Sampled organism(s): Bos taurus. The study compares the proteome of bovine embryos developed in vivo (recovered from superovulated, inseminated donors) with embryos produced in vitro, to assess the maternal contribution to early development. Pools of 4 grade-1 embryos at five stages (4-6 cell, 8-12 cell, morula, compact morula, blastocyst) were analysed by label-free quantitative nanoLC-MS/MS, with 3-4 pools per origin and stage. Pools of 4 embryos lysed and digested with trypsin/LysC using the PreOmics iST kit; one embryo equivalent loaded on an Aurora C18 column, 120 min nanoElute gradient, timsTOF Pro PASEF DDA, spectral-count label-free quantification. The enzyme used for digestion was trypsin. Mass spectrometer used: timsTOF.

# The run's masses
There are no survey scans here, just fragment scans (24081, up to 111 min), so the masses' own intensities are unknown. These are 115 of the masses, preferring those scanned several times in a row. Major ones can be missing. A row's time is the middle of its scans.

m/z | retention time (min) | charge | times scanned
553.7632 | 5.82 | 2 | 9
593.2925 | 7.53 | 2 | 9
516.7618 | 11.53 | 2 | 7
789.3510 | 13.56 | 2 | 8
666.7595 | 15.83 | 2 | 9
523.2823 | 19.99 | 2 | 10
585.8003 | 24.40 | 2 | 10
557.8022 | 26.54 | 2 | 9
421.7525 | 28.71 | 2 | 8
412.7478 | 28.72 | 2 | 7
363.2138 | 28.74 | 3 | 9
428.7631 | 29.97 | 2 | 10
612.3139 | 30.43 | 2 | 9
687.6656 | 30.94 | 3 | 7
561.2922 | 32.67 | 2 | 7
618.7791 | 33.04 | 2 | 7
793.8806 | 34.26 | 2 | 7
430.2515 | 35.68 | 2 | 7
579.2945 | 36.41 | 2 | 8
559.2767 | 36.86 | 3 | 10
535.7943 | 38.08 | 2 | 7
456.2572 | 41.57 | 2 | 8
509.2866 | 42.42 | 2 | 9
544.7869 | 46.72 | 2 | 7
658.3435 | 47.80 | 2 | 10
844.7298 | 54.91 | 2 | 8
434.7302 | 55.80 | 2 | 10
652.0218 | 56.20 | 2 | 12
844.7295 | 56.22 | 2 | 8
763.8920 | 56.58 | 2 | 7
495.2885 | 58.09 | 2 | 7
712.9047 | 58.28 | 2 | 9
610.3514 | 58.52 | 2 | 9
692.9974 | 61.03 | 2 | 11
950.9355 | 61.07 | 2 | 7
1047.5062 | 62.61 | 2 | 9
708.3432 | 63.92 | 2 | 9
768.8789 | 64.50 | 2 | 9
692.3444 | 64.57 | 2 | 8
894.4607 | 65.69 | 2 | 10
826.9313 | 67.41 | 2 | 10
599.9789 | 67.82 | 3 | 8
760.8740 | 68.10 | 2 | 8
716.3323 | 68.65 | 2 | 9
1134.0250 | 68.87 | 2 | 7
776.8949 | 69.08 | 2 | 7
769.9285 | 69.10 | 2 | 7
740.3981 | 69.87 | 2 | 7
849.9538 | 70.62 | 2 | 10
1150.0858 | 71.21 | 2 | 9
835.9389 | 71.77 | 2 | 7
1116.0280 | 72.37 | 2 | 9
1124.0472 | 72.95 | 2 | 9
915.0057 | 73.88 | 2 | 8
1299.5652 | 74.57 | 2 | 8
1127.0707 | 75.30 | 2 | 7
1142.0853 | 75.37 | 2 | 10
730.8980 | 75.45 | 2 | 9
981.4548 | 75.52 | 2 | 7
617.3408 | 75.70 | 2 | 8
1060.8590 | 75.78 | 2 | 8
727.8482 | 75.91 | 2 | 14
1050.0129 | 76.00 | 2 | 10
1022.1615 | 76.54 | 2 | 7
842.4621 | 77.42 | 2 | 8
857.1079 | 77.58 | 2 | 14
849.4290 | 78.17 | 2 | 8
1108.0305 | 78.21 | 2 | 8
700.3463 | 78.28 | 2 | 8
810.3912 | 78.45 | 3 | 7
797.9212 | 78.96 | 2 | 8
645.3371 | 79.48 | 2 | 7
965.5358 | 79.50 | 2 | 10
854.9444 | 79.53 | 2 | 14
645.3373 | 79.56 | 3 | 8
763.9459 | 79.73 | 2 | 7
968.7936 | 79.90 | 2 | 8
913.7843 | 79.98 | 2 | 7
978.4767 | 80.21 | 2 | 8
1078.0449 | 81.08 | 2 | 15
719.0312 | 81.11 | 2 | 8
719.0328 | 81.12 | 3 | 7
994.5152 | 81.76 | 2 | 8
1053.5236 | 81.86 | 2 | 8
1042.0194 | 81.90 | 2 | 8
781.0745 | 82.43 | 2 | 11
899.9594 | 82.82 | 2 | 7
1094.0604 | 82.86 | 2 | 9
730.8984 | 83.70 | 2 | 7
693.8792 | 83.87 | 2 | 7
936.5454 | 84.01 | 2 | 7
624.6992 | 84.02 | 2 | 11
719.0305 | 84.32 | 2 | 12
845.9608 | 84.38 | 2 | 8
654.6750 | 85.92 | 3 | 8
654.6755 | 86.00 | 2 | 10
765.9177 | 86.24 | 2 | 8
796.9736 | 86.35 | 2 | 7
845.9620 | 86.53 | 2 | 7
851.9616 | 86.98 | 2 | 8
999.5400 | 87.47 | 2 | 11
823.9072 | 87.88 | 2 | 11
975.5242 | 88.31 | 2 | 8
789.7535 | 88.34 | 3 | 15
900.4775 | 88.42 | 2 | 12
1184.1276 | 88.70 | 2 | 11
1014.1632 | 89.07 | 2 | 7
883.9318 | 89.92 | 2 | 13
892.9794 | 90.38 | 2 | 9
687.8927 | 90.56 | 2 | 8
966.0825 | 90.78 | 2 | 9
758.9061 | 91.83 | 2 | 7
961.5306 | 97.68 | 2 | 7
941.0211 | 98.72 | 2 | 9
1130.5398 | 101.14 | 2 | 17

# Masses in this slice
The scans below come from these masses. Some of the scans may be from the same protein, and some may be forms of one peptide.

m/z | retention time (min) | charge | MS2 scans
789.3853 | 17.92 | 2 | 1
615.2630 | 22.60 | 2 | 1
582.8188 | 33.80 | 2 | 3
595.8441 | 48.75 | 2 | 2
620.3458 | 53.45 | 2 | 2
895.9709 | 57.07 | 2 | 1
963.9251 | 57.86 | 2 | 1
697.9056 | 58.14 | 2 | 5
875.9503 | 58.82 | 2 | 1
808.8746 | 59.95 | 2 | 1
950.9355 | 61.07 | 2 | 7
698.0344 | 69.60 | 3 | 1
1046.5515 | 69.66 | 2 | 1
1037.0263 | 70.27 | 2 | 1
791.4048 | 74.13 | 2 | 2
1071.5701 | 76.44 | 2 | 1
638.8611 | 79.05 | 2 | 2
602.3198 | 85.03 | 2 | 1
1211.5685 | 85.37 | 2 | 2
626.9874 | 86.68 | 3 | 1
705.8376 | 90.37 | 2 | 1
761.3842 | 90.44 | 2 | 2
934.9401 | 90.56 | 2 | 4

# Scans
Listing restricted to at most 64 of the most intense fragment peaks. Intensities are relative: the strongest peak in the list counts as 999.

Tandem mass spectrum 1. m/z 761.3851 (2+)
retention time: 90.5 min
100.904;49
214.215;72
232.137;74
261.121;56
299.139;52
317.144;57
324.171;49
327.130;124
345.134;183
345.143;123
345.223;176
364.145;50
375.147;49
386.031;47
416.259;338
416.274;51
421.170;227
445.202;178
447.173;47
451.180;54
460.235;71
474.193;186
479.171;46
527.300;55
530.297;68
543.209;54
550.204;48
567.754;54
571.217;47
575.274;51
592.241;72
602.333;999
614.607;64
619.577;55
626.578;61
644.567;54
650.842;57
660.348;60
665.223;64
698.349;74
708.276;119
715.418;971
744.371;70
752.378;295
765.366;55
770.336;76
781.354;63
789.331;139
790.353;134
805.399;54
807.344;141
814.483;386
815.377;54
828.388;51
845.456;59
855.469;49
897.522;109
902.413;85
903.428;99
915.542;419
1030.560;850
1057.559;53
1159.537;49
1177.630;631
Leading candidate: DAGTFDTVLWAIGR
Match confidence: 0.99
Other contenders: nothing close
From: Thioredoxin reductase 2, mitochondrial (TXNRD2, Q9N2I8)
Peak identities: y2 (232.137), a4 (317.144), b4-H2O (327.130), b4 (345.143), y3 (345.223), internal TFD (364.145), y4 (416.259), internal GTFD (421.170), b5-H2O (474.193), y5 (602.333), b7 (708.276), y6 (715.418), precursor-H2O(2+) (752.378), b8-H2O (789.331), b8 (807.344), y7 (814.483), y8-H2O (897.522), b9-H2O (902.413), y8 (915.542), y9 (1030.560), b11-H2O (1159.537), y10 (1177.630)

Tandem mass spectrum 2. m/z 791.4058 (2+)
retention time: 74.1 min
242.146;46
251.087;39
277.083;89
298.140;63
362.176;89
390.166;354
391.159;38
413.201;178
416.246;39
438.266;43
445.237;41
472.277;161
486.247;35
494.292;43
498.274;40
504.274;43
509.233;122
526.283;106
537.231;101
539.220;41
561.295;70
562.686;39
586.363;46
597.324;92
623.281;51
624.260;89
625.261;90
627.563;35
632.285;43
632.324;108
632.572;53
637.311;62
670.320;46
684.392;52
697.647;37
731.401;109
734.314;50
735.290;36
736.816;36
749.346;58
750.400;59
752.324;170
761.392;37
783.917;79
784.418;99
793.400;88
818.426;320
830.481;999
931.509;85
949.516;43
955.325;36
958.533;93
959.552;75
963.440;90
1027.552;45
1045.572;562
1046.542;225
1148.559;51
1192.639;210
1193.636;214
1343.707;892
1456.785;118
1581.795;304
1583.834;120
Leading candidate: M(+15.99)ELFSQPFIQAVR
Match confidence: 0.99
Other contenders: nothing close
From: Cancer-related nucleoside-triphosphatase homolog (NTPCR, Q1LZ78)
Peak identities: b2 (277.083), a3 (362.176), b3 (390.166), b4 (537.231), y5 (586.363), b5 (624.260), b6-H2O (734.314), b6-NH3 (735.290), b6 (752.324), y7 (830.481), y8 (958.533), y9-H2O (1027.552), y9 (1045.572), y10 (1192.639), y10 iso1 (1193.636), precursor (1581.795)

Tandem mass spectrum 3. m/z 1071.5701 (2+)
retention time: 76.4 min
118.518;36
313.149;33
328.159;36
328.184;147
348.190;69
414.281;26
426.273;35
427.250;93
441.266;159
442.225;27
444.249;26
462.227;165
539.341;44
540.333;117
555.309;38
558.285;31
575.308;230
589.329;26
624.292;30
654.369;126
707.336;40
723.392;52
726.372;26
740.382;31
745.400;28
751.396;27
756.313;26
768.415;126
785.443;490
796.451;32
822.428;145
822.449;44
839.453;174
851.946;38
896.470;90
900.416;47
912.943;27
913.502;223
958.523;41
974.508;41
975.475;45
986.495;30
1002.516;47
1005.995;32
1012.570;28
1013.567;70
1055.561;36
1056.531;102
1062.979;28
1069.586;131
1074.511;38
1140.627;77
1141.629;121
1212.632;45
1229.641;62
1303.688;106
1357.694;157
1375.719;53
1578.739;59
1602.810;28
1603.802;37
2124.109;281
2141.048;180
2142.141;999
Leading candidate: LDVLVNNAYAGVQPILNNSK
Match confidence: 0.99
Other contenders: nothing close
From: Dehydrogenase/reductase (SDR family) member 1 (DHRS1, Q2KIS4)
Peak identities: internal VNN (328.159), b3 (328.184), internal DVLV (427.250), b4 (441.266), y4 (462.227), b5 (540.333), y5-NH3 (558.285), y5 (575.308), b7-NH3 (751.396), b7 (768.415), y7 (785.443), b8-NH3 (822.428), b8 (839.453), y8-NH3 (896.470), y8 (913.502), b9 (1002.516), y9 (1012.570), b10-NH3 (1056.531), y10 (1069.586), y11 (1140.627), b12 (1229.641), y12 (1303.688), b13 (1357.694), y15 (1602.810), y15 iso1 (1603.802), precursor (2142.141)

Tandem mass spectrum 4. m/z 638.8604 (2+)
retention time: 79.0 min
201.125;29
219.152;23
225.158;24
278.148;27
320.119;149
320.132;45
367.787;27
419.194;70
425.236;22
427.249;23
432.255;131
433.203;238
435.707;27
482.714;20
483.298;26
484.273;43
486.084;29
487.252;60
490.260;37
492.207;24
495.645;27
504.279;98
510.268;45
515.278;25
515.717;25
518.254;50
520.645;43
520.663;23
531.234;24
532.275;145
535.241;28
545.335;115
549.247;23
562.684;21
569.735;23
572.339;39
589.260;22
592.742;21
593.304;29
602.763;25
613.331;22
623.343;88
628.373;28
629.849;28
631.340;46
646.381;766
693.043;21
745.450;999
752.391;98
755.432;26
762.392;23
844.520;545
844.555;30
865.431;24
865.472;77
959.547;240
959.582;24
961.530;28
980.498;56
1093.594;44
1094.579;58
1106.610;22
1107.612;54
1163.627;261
Leading candidate: IGFDVVTLSGIR
Match confidence: 0.99
Other contenders: nothing close
From: Cancer-related nucleoside-triphosphatase homolog (NTPCR, Q1LZ78)
Peak identities: internal GFD (320.119), y4 (432.255), b4 (433.203), a5 (504.279), b5 (532.275), y5 (545.335), b6-H2O (613.331), y6-H2O (628.373), precursor-H2O(2+) (629.849), b6 (631.340), y6 (646.381), y7 (745.450), y8 (844.520), y9 (959.547), y10 (1106.610), y11 (1163.627)
Looks chimeric with: LALDIEIATYR (2+), giving y5 (623.343), y6 (752.391), y7 (865.472), y8 (980.498)

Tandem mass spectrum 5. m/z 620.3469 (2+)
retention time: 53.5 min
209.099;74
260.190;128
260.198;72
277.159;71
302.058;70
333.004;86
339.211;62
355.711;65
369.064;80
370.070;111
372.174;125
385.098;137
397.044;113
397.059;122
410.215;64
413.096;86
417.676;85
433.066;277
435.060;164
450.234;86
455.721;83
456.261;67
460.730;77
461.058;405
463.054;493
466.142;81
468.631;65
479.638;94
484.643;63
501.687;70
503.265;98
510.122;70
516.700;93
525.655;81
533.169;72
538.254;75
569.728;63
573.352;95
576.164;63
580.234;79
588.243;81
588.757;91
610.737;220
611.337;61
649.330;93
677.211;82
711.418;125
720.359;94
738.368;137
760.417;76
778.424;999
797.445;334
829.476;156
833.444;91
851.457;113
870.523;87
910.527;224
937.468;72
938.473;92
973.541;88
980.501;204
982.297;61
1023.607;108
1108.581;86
Leading candidate: ESLLSHAIELK
Match confidence: 0.99
Other contenders: nothing close
From: Phospholipase A-2-activating protein (PLAA, A7Z055)
Peak identities: y2 (260.198), y6(2+) (355.711), y5 (573.352), precursor-H2O(2+) (611.337), b6-H2O (649.330), b7-H2O (720.359), b7 (738.368), y7 (797.445), b8-H2O (833.444), b8 (851.457), y8 (910.527), b9 (980.501), y9 (1023.607)

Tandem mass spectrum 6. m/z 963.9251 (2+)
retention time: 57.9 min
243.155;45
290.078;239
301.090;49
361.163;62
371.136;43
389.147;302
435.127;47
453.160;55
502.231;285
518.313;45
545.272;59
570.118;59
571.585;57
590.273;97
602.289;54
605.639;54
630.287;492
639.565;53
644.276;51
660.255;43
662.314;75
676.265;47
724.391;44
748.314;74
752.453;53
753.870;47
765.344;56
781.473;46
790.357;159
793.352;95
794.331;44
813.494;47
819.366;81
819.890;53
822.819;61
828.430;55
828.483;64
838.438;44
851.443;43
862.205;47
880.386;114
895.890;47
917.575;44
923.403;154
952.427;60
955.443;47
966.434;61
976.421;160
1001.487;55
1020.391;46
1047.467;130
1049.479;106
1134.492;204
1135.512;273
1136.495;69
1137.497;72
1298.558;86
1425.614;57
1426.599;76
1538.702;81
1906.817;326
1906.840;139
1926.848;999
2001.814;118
Leading candidate: C(+57.02)EVLQYSAWEAQDAEK
Match confidence: 0.99
Other contenders: nothing close
From: NADH dehydrogenase [ubiquinone] 1 alpha subcomplex subunit 10, mitochondrial (NDUFA10, P34942)
Peak identities: b2 (290.078), b3-H2O (371.136), b3 (389.147), b4 (502.231), y5 (590.273), a5 (602.289), b5 (630.287), y6-NH3 (644.276), y7 (790.357), b6 (793.352), b7 (880.386), y8 (976.421), y9 (1047.467), y10 (1134.492), b9 (1137.497), y12 (1425.614), y13 (1538.702), precursor (1926.848)

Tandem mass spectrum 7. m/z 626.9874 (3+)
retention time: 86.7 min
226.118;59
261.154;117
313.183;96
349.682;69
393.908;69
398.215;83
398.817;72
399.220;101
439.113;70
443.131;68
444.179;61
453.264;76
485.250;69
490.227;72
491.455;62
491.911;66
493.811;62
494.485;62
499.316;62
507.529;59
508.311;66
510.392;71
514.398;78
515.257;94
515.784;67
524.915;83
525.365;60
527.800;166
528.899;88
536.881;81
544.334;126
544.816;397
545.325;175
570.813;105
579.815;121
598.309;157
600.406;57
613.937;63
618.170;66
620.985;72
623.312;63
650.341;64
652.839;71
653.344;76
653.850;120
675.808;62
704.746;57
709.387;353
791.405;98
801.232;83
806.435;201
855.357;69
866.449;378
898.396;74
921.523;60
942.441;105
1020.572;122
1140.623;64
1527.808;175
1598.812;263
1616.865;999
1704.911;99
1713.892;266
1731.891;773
Leading candidate: FDAQLFHTIGVEFLNK
Match confidence: 0.90
Other contenders: nothing close
From: small monomeric GTPase (RAB9A, Q08DW1)
Peak identities: y2 (261.154), internal AQL (313.183), internal LFH (398.215), internal IGVE (399.220), b4-H2O (444.179), precursor-H2O(3+) (620.985), y5 (650.341), y12(2+) (709.387), y7 (806.435), y15(2+) (866.449), b8-H2O (942.441), y9 (1020.572), y13-H2O (1527.808), y14 (1616.865), y15-H2O (1713.892), y15 (1731.891)

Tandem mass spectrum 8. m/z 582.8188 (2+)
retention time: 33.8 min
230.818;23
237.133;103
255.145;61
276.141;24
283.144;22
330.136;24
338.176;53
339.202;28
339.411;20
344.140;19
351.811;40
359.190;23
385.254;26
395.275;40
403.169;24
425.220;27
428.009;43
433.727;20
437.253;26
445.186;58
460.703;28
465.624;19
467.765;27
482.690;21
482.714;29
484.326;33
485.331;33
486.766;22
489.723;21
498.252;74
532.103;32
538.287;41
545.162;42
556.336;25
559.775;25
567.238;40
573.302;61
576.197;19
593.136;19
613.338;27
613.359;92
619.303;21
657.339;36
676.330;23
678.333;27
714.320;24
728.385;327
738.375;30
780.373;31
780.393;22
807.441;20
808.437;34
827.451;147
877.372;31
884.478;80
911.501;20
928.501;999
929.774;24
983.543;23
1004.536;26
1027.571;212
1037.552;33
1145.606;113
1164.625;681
Leading candidate: HVTVDEVIPR
Match confidence: 0.99
Other contenders: nothing close
From: Octanoyl-[acyl-carrier-protein]:protein N-octanoyltransferase LIPT2, mitochondrial (LIPT2, E1BI46)
Peak identities: b2 (237.133), y2-NH3 (255.145), b3 (338.176), y3 (385.254), b4 (437.253), y4 (484.326), b9-H2O(2+) (486.766), y5 (613.359), y6 (728.385), b7 (780.393), y7 (827.451), y8-NH3 (911.501), y8 (928.501), y9 (1027.571), precursor (1164.625)

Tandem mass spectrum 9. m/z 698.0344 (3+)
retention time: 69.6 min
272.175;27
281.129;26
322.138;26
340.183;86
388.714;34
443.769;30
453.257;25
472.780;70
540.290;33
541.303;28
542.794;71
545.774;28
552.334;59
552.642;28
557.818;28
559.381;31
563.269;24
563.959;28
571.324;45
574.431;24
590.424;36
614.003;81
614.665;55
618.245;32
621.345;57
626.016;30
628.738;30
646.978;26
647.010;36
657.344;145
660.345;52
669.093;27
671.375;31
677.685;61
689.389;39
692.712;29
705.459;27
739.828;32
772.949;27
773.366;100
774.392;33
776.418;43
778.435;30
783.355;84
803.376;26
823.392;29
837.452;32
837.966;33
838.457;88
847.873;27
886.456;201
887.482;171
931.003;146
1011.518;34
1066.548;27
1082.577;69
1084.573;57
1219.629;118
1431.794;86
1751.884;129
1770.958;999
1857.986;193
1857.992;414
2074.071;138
Leading candidate: AYSPELIVHPVLDSPEAVR
Match confidence: 0.99
Other contenders: nothing close
From: ATP-dependent (S)-NAD(P)H-hydrate dehydratase (NAXD, E1BNQ4)
Peak identities: b3 (322.138), internal PEL (340.183), internal PELIV (552.334), y5 (571.324), internal PELIVH (689.389), y14(2+) (772.949), y7 (773.366), b7 (774.392), y15(2+) (837.452), y8 (886.456), y10 (1082.577), y11 (1219.629), y13 (1431.794), y16 (1770.958), y17 (1857.992)

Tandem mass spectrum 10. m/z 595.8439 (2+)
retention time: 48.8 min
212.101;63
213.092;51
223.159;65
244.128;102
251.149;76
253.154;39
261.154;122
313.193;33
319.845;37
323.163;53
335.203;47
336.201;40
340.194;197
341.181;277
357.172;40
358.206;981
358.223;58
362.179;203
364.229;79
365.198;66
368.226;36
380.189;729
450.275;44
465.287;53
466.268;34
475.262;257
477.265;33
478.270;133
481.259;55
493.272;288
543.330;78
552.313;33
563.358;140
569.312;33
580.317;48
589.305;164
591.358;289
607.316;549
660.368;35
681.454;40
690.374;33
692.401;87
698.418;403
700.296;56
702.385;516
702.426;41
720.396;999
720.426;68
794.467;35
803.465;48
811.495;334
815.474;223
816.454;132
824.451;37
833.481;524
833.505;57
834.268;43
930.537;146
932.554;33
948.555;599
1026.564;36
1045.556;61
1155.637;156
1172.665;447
Leading candidate: ELHINLIPNK
Match confidence: 0.99
Other contenders: nothing close
From: Heat shock protein HSP 90-alpha (HSP90AA1, Q76LV2)
Peak identities: internal PN (212.101), y2-NH3 (244.128), internal LH (251.149), y2 (261.154), y3-H2O (340.194), y3-NH3 (341.181), y3 (358.206), b3-H2O (362.179), internal LHI (364.229), b3 (380.189), y8-NH3(2+) (466.268), b4-H2O (475.262), internal LHIN (478.270), b4 (493.272), b5-H2O (589.305), b5 (607.316), a6 (692.401), y6 (698.418), b6-H2O (702.385), b6 (720.396), y7-NH3 (794.467), y7 (811.495), b7-H2O (815.474), b7-NH3 (816.454), b7 (833.481), b8 (930.537), y8 (948.555), b9-H2O (1026.564)

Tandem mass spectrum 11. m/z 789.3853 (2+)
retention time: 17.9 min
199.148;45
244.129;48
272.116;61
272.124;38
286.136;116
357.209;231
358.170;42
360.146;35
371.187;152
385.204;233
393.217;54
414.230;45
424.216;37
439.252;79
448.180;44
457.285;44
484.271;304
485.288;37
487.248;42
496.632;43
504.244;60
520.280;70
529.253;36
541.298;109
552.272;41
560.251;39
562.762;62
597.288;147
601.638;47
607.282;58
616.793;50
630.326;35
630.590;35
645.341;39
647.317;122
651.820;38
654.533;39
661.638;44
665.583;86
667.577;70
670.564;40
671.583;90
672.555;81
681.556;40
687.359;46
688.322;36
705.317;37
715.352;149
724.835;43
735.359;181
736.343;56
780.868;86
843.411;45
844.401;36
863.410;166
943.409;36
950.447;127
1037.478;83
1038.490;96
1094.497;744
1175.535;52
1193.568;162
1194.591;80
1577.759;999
Leading candidate: IGDVVGSSGASQQTSGK
Match confidence: 0.99
Other contenders: nothing close
From: Phospholipase A-2-activating protein (PLAA, A7Z055)
Peak identities: internal VGS (244.129), internal GDV (272.124), b3 (286.136), a4 (357.209), internal QQT (358.170), internal GDVV (371.187), b4 (385.204), b5 (484.271), b6 (541.298), y13(2+) (597.288), y6-H2O (630.326), a8 (687.359), b8 (715.352), y7 (735.359), precursor-NH3(2+) (780.868), b10 (843.411), y9 (863.410), y10 (950.447), y11 (1037.478), y11 iso1 (1038.490), y12 (1094.497), y13-H2O (1175.535), y13 (1193.568), precursor (1577.759)

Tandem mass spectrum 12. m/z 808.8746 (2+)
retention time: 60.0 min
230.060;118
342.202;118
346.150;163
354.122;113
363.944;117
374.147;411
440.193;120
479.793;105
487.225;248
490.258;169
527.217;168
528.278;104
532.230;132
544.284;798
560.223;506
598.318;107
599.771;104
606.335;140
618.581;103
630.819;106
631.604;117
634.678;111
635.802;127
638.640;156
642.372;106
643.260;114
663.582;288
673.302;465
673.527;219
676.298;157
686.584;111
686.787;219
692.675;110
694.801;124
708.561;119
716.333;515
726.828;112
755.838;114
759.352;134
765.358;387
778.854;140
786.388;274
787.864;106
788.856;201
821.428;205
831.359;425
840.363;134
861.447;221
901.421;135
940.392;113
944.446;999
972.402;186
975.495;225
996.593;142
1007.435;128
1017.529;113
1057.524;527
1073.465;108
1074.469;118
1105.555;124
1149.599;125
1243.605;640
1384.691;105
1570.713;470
Leading candidate: C(+57.02)NVWILDGDPYHK
Match confidence: 0.99
Other contenders: nothing close
From: Dynein light intermediate chain (DYNC1LI1, Q2KII9)
Peak identities: internal ILD (342.202), a3 (346.150), b3 (374.147), internal WILD (528.278), a4 (532.230), y4 (544.284), b4 (560.223), b5 (673.302), y6 (716.333), b6 (786.388), y7 (831.359), b7 (901.421), y8 (944.446), y9 (1057.524), b9 (1073.465), b9 iso1 (1074.469), y10 (1243.605)

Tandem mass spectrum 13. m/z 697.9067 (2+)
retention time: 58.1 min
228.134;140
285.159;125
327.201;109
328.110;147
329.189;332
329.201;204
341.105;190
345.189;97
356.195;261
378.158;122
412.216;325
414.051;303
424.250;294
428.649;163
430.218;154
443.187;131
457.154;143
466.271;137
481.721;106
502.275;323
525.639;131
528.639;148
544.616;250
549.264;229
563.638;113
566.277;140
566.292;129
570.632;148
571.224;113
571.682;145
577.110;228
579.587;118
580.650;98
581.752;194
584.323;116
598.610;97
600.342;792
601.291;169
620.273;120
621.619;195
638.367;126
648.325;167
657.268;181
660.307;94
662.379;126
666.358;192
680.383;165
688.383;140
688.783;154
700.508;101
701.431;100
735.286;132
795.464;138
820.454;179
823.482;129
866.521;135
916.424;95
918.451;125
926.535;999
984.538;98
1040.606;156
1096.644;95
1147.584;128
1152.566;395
Leading candidate: LANGINIVVATPGR
Match confidence: 0.90
Other contenders: nothing close
From: ATP-dependent RNA helicase (DDX18, F1N533)
Peak identities: internal NIV (327.201), y3 (329.189), b4 (356.195), b6-NH3 (566.292), y6 (600.342), b8 (795.464), y9 (926.535), y11 (1096.644)

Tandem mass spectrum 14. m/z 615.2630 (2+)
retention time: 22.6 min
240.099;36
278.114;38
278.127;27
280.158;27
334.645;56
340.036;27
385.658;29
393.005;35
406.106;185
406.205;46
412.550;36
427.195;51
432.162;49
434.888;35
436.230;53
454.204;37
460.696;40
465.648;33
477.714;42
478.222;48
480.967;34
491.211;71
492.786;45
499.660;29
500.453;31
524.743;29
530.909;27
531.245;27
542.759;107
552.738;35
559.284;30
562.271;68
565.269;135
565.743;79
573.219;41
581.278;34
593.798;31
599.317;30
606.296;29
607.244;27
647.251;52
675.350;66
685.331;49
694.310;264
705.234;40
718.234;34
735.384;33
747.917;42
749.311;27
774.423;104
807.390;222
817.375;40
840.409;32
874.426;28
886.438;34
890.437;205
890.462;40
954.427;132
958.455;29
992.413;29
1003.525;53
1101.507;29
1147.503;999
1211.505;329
Leading candidate: QM(+15.99)M(+15.99)IEEFNR
Match confidence: 0.99
Other contenders: nothing close
From: Kinesin-like protein (KIF23, A5D7N6)
Peak identities: b3-NH3 (406.106), y3 (436.230), y7(2+) (477.714), y4 (565.269), b5-H2O (647.251), y5 (694.310), y6 (807.390), y7 (954.427)

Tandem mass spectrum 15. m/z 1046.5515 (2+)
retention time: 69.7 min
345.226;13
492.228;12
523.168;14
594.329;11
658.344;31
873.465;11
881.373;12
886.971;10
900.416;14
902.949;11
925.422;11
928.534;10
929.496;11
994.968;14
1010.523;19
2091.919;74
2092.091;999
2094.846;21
Leading candidate: AYSPELIVHPVLDSPEAVR
Match confidence: 0.90
Other contenders: nothing close
From: ATP-dependent (S)-NAD(P)H-hydrate dehydratase (NAXD, E1BNQ4)
Peak identities: y3 (345.226), y6 (658.344), b8 (873.465), y17(2+) (929.496), b9 (1010.523), precursor (2092.091)

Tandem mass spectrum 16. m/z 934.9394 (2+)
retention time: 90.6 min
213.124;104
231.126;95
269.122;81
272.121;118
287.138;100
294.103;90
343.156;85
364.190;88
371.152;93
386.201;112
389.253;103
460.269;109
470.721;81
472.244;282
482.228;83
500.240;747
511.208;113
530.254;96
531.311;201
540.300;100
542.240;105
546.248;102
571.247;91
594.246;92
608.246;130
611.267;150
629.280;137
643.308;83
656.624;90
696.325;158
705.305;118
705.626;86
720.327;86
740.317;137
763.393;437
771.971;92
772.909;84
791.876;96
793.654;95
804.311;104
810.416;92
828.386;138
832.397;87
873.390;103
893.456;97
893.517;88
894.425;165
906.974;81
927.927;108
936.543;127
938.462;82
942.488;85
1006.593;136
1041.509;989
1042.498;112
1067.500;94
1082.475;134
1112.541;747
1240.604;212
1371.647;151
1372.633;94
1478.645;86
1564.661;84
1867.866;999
Leading candidate: NATNVEQAFMTMAAEIK
Match confidence: 0.99
Other contenders: nothing close
From: Ras-related protein Rab-1B (RAB1B, Q2HJH2)
Peak identities: b3-H2O (269.122), internal AAE (272.121), b3 (287.138), internal NVE (343.156), internal ATNV (386.201), y4 (460.269), a5 (472.244), b5-H2O (482.228), b5 (500.240), y5 (531.311), b6-H2O (611.267), b6 (629.280), b7-NH3 (740.317), y7 (763.393), y14(2+) (791.876), b8 (828.386), y8 (894.425), y9 (1041.509), y10 (1112.541), y11 (1240.604)

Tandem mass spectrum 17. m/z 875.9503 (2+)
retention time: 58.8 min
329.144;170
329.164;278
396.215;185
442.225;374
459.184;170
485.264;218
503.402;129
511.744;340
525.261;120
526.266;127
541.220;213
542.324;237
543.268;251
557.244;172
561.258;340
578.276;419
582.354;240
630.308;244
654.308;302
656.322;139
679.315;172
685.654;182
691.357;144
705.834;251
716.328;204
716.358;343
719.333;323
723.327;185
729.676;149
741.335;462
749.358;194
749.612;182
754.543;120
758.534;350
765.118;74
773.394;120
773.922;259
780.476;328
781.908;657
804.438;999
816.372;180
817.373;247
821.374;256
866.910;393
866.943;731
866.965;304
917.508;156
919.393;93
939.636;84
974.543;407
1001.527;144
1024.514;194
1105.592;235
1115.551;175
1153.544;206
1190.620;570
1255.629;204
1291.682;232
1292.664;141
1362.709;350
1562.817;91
Leading candidate: TSISATSEGLLLQDTSK
Match confidence: 0.99
Other contenders: nothing close
From: Abhydrolase domain containing 18 (ABHD18, F1N673)
Peak identities: b5-H2O (442.225), b6-H2O (543.268), y5-NH3 (561.258), y5 (578.276), b7-H2O (630.308), y6 (691.357), y14-H2O(2+) (716.358), y15-NH3(2+) (773.394), y15(2+) (781.908), y7 (804.438), b9-H2O (816.372), precursor-H2O(2+) (866.943), y8 (917.508), y9 (974.543), y11 (1190.620), y12 (1291.682), y13 (1362.709), y15 (1562.817)

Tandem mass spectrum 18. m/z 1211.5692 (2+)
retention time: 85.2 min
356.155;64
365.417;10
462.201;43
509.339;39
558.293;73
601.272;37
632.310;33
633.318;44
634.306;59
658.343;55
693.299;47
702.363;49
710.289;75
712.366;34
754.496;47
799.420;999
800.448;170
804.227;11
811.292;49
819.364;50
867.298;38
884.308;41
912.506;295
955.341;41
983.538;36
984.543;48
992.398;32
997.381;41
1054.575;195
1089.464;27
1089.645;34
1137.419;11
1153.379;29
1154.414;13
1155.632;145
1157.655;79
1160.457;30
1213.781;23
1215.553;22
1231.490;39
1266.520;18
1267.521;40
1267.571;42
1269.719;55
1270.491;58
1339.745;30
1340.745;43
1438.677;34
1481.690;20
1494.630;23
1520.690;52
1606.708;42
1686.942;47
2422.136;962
Leading candidate: ASC(+57.02)SDSEFAQALTAALPPESLTR
Match confidence: 0.90
Other contenders: nothing close
From: MICOS complex subunit MIC60 (IMMT, F1MXX0)
Peak identities: y6 (702.363), y7 (799.420), b8 (884.308), y8 (912.506), b9 (955.341), y9 (983.538), y10 (1054.575), b11-NH3 (1137.419), b11 (1154.414), y11 (1155.632), b12 (1267.521), y13 (1339.745), y13 iso1 (1340.745), b16-NH3 (1606.708), precursor (2422.136)

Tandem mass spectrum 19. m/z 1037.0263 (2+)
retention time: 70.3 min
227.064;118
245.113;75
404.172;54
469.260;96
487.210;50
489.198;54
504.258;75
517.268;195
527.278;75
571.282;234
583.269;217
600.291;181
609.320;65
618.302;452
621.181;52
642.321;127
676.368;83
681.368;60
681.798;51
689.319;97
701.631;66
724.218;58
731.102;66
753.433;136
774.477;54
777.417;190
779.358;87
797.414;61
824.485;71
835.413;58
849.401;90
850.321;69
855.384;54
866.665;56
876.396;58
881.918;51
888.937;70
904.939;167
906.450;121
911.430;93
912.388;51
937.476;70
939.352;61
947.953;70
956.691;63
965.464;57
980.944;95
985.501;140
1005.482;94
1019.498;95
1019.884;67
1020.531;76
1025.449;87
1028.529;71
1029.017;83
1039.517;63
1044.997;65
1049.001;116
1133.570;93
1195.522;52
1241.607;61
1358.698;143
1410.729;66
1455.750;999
Leading candidate: LSTSQTPPQQVELFNLDR
Match confidence: 0.90
Other contenders: nothing close
From: Carnitine O-palmitoyltransferase 1, muscle isoform (CPT1A, A0A3Q1M507)
Peak identities: internal STSQ (404.172), y4 (517.268), b6-H2O (600.291), b6 (618.302), y6 (777.417), y7 (906.450), precursor-NH3(2+) (1028.529), y9 (1133.570), y11 (1358.698), y12 (1455.750)

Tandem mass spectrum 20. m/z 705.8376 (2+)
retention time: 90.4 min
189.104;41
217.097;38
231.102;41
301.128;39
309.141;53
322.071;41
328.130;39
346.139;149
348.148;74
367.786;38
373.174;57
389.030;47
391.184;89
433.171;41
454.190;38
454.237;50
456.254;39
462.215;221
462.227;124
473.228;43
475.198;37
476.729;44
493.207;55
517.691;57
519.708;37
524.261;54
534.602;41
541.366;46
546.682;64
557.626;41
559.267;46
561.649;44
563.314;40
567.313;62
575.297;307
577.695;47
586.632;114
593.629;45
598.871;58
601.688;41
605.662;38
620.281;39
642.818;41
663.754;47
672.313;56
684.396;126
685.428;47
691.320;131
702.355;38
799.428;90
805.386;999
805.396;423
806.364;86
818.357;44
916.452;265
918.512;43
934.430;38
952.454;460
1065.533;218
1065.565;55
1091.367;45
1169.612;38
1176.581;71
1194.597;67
Leading candidate: CLELFTELAEDK
Match confidence: 0.99
Other contenders: nothing close
From: Heat shock protein HSP 90-alpha (HSP90AA1, Q76LV2)
Peak identities: a2 (189.104), b2 (217.097), b3-H2O (328.130), b3 (346.139), y4 (462.215), y8(2+) (476.729), y9-H2O(2+) (524.261), y5 (575.297), y7 (805.396), b7-H2O (818.357), y8-H2O (934.430), y8 (952.454), y9 (1065.533), y10-H2O (1176.581)

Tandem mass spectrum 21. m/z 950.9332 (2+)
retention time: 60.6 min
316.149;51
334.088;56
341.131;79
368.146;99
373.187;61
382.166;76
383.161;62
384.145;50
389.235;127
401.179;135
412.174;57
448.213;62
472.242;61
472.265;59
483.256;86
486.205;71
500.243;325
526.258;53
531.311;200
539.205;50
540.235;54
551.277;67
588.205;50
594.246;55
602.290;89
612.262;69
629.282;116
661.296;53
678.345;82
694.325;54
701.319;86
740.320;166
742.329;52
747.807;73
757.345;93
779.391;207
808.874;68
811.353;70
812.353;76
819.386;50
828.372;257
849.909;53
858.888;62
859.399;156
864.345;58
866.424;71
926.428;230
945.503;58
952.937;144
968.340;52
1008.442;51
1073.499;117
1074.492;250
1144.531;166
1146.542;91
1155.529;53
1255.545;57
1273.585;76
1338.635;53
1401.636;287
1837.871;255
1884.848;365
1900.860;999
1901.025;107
Relative to scan 16, this peptide measures about 31.99 Da heavier. Recurring here: scan 16's b5, b6, b8 and y5. Shifted by that mass: scan 16's y8 to 926.428, y9 to 1073.499, y10 to 1144.531.
Leading candidate: NATNVEQAFM(+15.99)TM(+15.99)AAEIK
Match confidence: 0.99
Other contenders: nothing close
From: Ras-related protein Rab-1B (RAB1B, Q2HJH2)
Peak identities: b4-H2O (383.161), b4-NH3 (384.145), y3 (389.235), b4 (401.179), b5 (500.243), y5 (531.311), b6-NH3 (612.262), b6 (629.282), y6 (678.345), y12(2+) (701.319), b7-NH3 (740.320), b7 (757.345), y7 (779.391), b8-NH3 (811.353), b8 (828.372), y8 (926.428), y9 (1073.499), y10 (1144.531), y12 (1401.636), precursor (1900.860)

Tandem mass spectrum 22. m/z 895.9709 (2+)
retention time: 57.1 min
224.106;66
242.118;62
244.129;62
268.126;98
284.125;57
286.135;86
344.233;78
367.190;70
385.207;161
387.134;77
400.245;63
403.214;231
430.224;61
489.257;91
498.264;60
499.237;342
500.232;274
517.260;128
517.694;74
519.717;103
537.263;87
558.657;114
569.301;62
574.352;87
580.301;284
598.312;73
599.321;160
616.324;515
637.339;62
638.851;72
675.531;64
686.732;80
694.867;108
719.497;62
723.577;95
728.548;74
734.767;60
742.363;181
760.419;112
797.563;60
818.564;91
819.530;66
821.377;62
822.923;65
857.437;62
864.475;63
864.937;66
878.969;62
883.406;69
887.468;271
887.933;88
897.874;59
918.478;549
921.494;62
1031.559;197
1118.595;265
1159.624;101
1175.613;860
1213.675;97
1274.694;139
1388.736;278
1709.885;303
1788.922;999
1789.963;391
Leading candidate: TTTVNVGSIGTADGSALVK
Match confidence: 0.90
Other contenders: nothing close
From: Exosome complex component RRP43 (EXOSC8, Q2KHU3)
Peak identities: internal VGS (244.129), b3-H2O (286.135), b4-H2O (385.207), b4 (403.214), b5-NH3 (500.232), b5 (517.260), y6 (574.352), b6-H2O (598.312), b6 (616.324), y15(2+) (694.867), b8-H2O (742.363), y8 (760.419), precursor-NH3(2+) (887.468), y10 (918.478), y11 (1031.559), y12 (1118.595), y13 (1175.613), y14 (1274.694), y15 (1388.736)

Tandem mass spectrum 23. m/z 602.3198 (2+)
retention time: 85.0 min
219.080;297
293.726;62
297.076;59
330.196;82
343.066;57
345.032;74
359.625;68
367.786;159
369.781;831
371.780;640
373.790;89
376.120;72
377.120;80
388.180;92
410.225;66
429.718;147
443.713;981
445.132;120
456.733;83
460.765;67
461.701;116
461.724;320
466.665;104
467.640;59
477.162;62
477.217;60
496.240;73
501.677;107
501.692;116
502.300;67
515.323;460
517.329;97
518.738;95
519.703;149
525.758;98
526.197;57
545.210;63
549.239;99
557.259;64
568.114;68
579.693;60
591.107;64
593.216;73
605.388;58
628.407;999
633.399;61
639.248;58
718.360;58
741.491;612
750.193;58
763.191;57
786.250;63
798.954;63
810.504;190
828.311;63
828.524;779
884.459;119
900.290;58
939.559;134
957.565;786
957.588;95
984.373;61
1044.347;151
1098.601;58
Leading candidate: DMESILQLVR
Match confidence: 0.99
Other contenders: nothing close
From: ATP-dependent (S)-NAD(P)H-hydrate dehydratase (NAXD, E1BNQ4)
Peak identities: a2 (219.080), b4-H2O (445.132), y4 (515.323), y5 (628.407), y6 (741.491), y7-H2O (810.504), y7 (828.524), y8-H2O (939.559), y8 (957.565)

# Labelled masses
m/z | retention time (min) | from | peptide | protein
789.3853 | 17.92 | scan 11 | IGDVVGSSGASQQTSGK | PLAA
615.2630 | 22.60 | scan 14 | QM(+15.99)M(+15.99)IEEFNR | KIF23
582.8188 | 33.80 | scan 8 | HVTVDEVIPR | LIPT2
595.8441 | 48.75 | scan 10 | ELHINLIPNK | HSP90AA1
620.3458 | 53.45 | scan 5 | ESLLSHAIELK | PLAA
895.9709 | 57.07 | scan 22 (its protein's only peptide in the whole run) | TTTVNVGSIGTADGSALVK | EXOSC8 (rests on one peptide)
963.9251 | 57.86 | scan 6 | C(+57.02)EVLQYSAWEAQDAEK | NDUFA10
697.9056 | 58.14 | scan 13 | LANGINIVVATPGR | DDX18
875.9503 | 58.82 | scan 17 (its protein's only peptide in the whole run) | TSISATSEGLLLQDTSK | ABHD18 (rests on one peptide)
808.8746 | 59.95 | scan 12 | C(+57.02)NVWILDGDPYHK | DYNC1LI1
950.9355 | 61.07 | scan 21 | NATNVEQAFM(+15.99)TM(+15.99)AAEIK | RAB1B
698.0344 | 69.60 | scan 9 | AYSPELIVHPVLDSPEAVR | NAXD
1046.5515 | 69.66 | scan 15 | AYSPELIVHPVLDSPEAVR | NAXD
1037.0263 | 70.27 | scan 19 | LSTSQTPPQQVELFNLDR | CPT1A
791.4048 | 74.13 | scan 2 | M(+15.99)ELFSQPFIQAVR | NTPCR
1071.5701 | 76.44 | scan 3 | LDVLVNNAYAGVQPILNNSK | DHRS1
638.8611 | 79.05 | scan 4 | IGFDVVTLSGIR | NTPCR
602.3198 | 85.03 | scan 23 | DMESILQLVR | NAXD
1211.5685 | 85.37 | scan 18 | ASC(+57.02)SDSEFAQALTAALPPESLTR | IMMT
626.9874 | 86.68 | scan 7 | FDAQLFHTIGVEFLNK | RAB9A
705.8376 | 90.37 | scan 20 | CLELFTELAEDK | HSP90AA1
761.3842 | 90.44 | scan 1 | DAGTFDTVLWAIGR | TXNRD2
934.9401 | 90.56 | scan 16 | NATNVEQAFMTMAAEIK | RAB1B

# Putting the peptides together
- Scans 2 and 4: 2 peptides of Cancer-related nucleoside-triphosphatase homolog (NTPCR, Q1LZ78). These scans cover residues 48-59 and 118-130 of its 190 residues.
- Scans 5 and 11: 2 peptides of Phospholipase A-2-activating protein (PLAA, A7Z055). These scans cover residues 377-393 and 682-692 of its 796 residues.
- Scans 9, 15 and 23: 2 peptides of ATP-dependent (S)-NAD(P)H-hydrate dehydratase (NAXD, E1BNQ4). These scans cover residues 31-40 and 100-118 of its 329 residues.
- Scans 10 and 20: 2 peptides of Heat shock protein HSP 90-alpha (HSP90AA1, Q76LV2). These scans cover residues 75-84 and 421-432 of its 733 residues.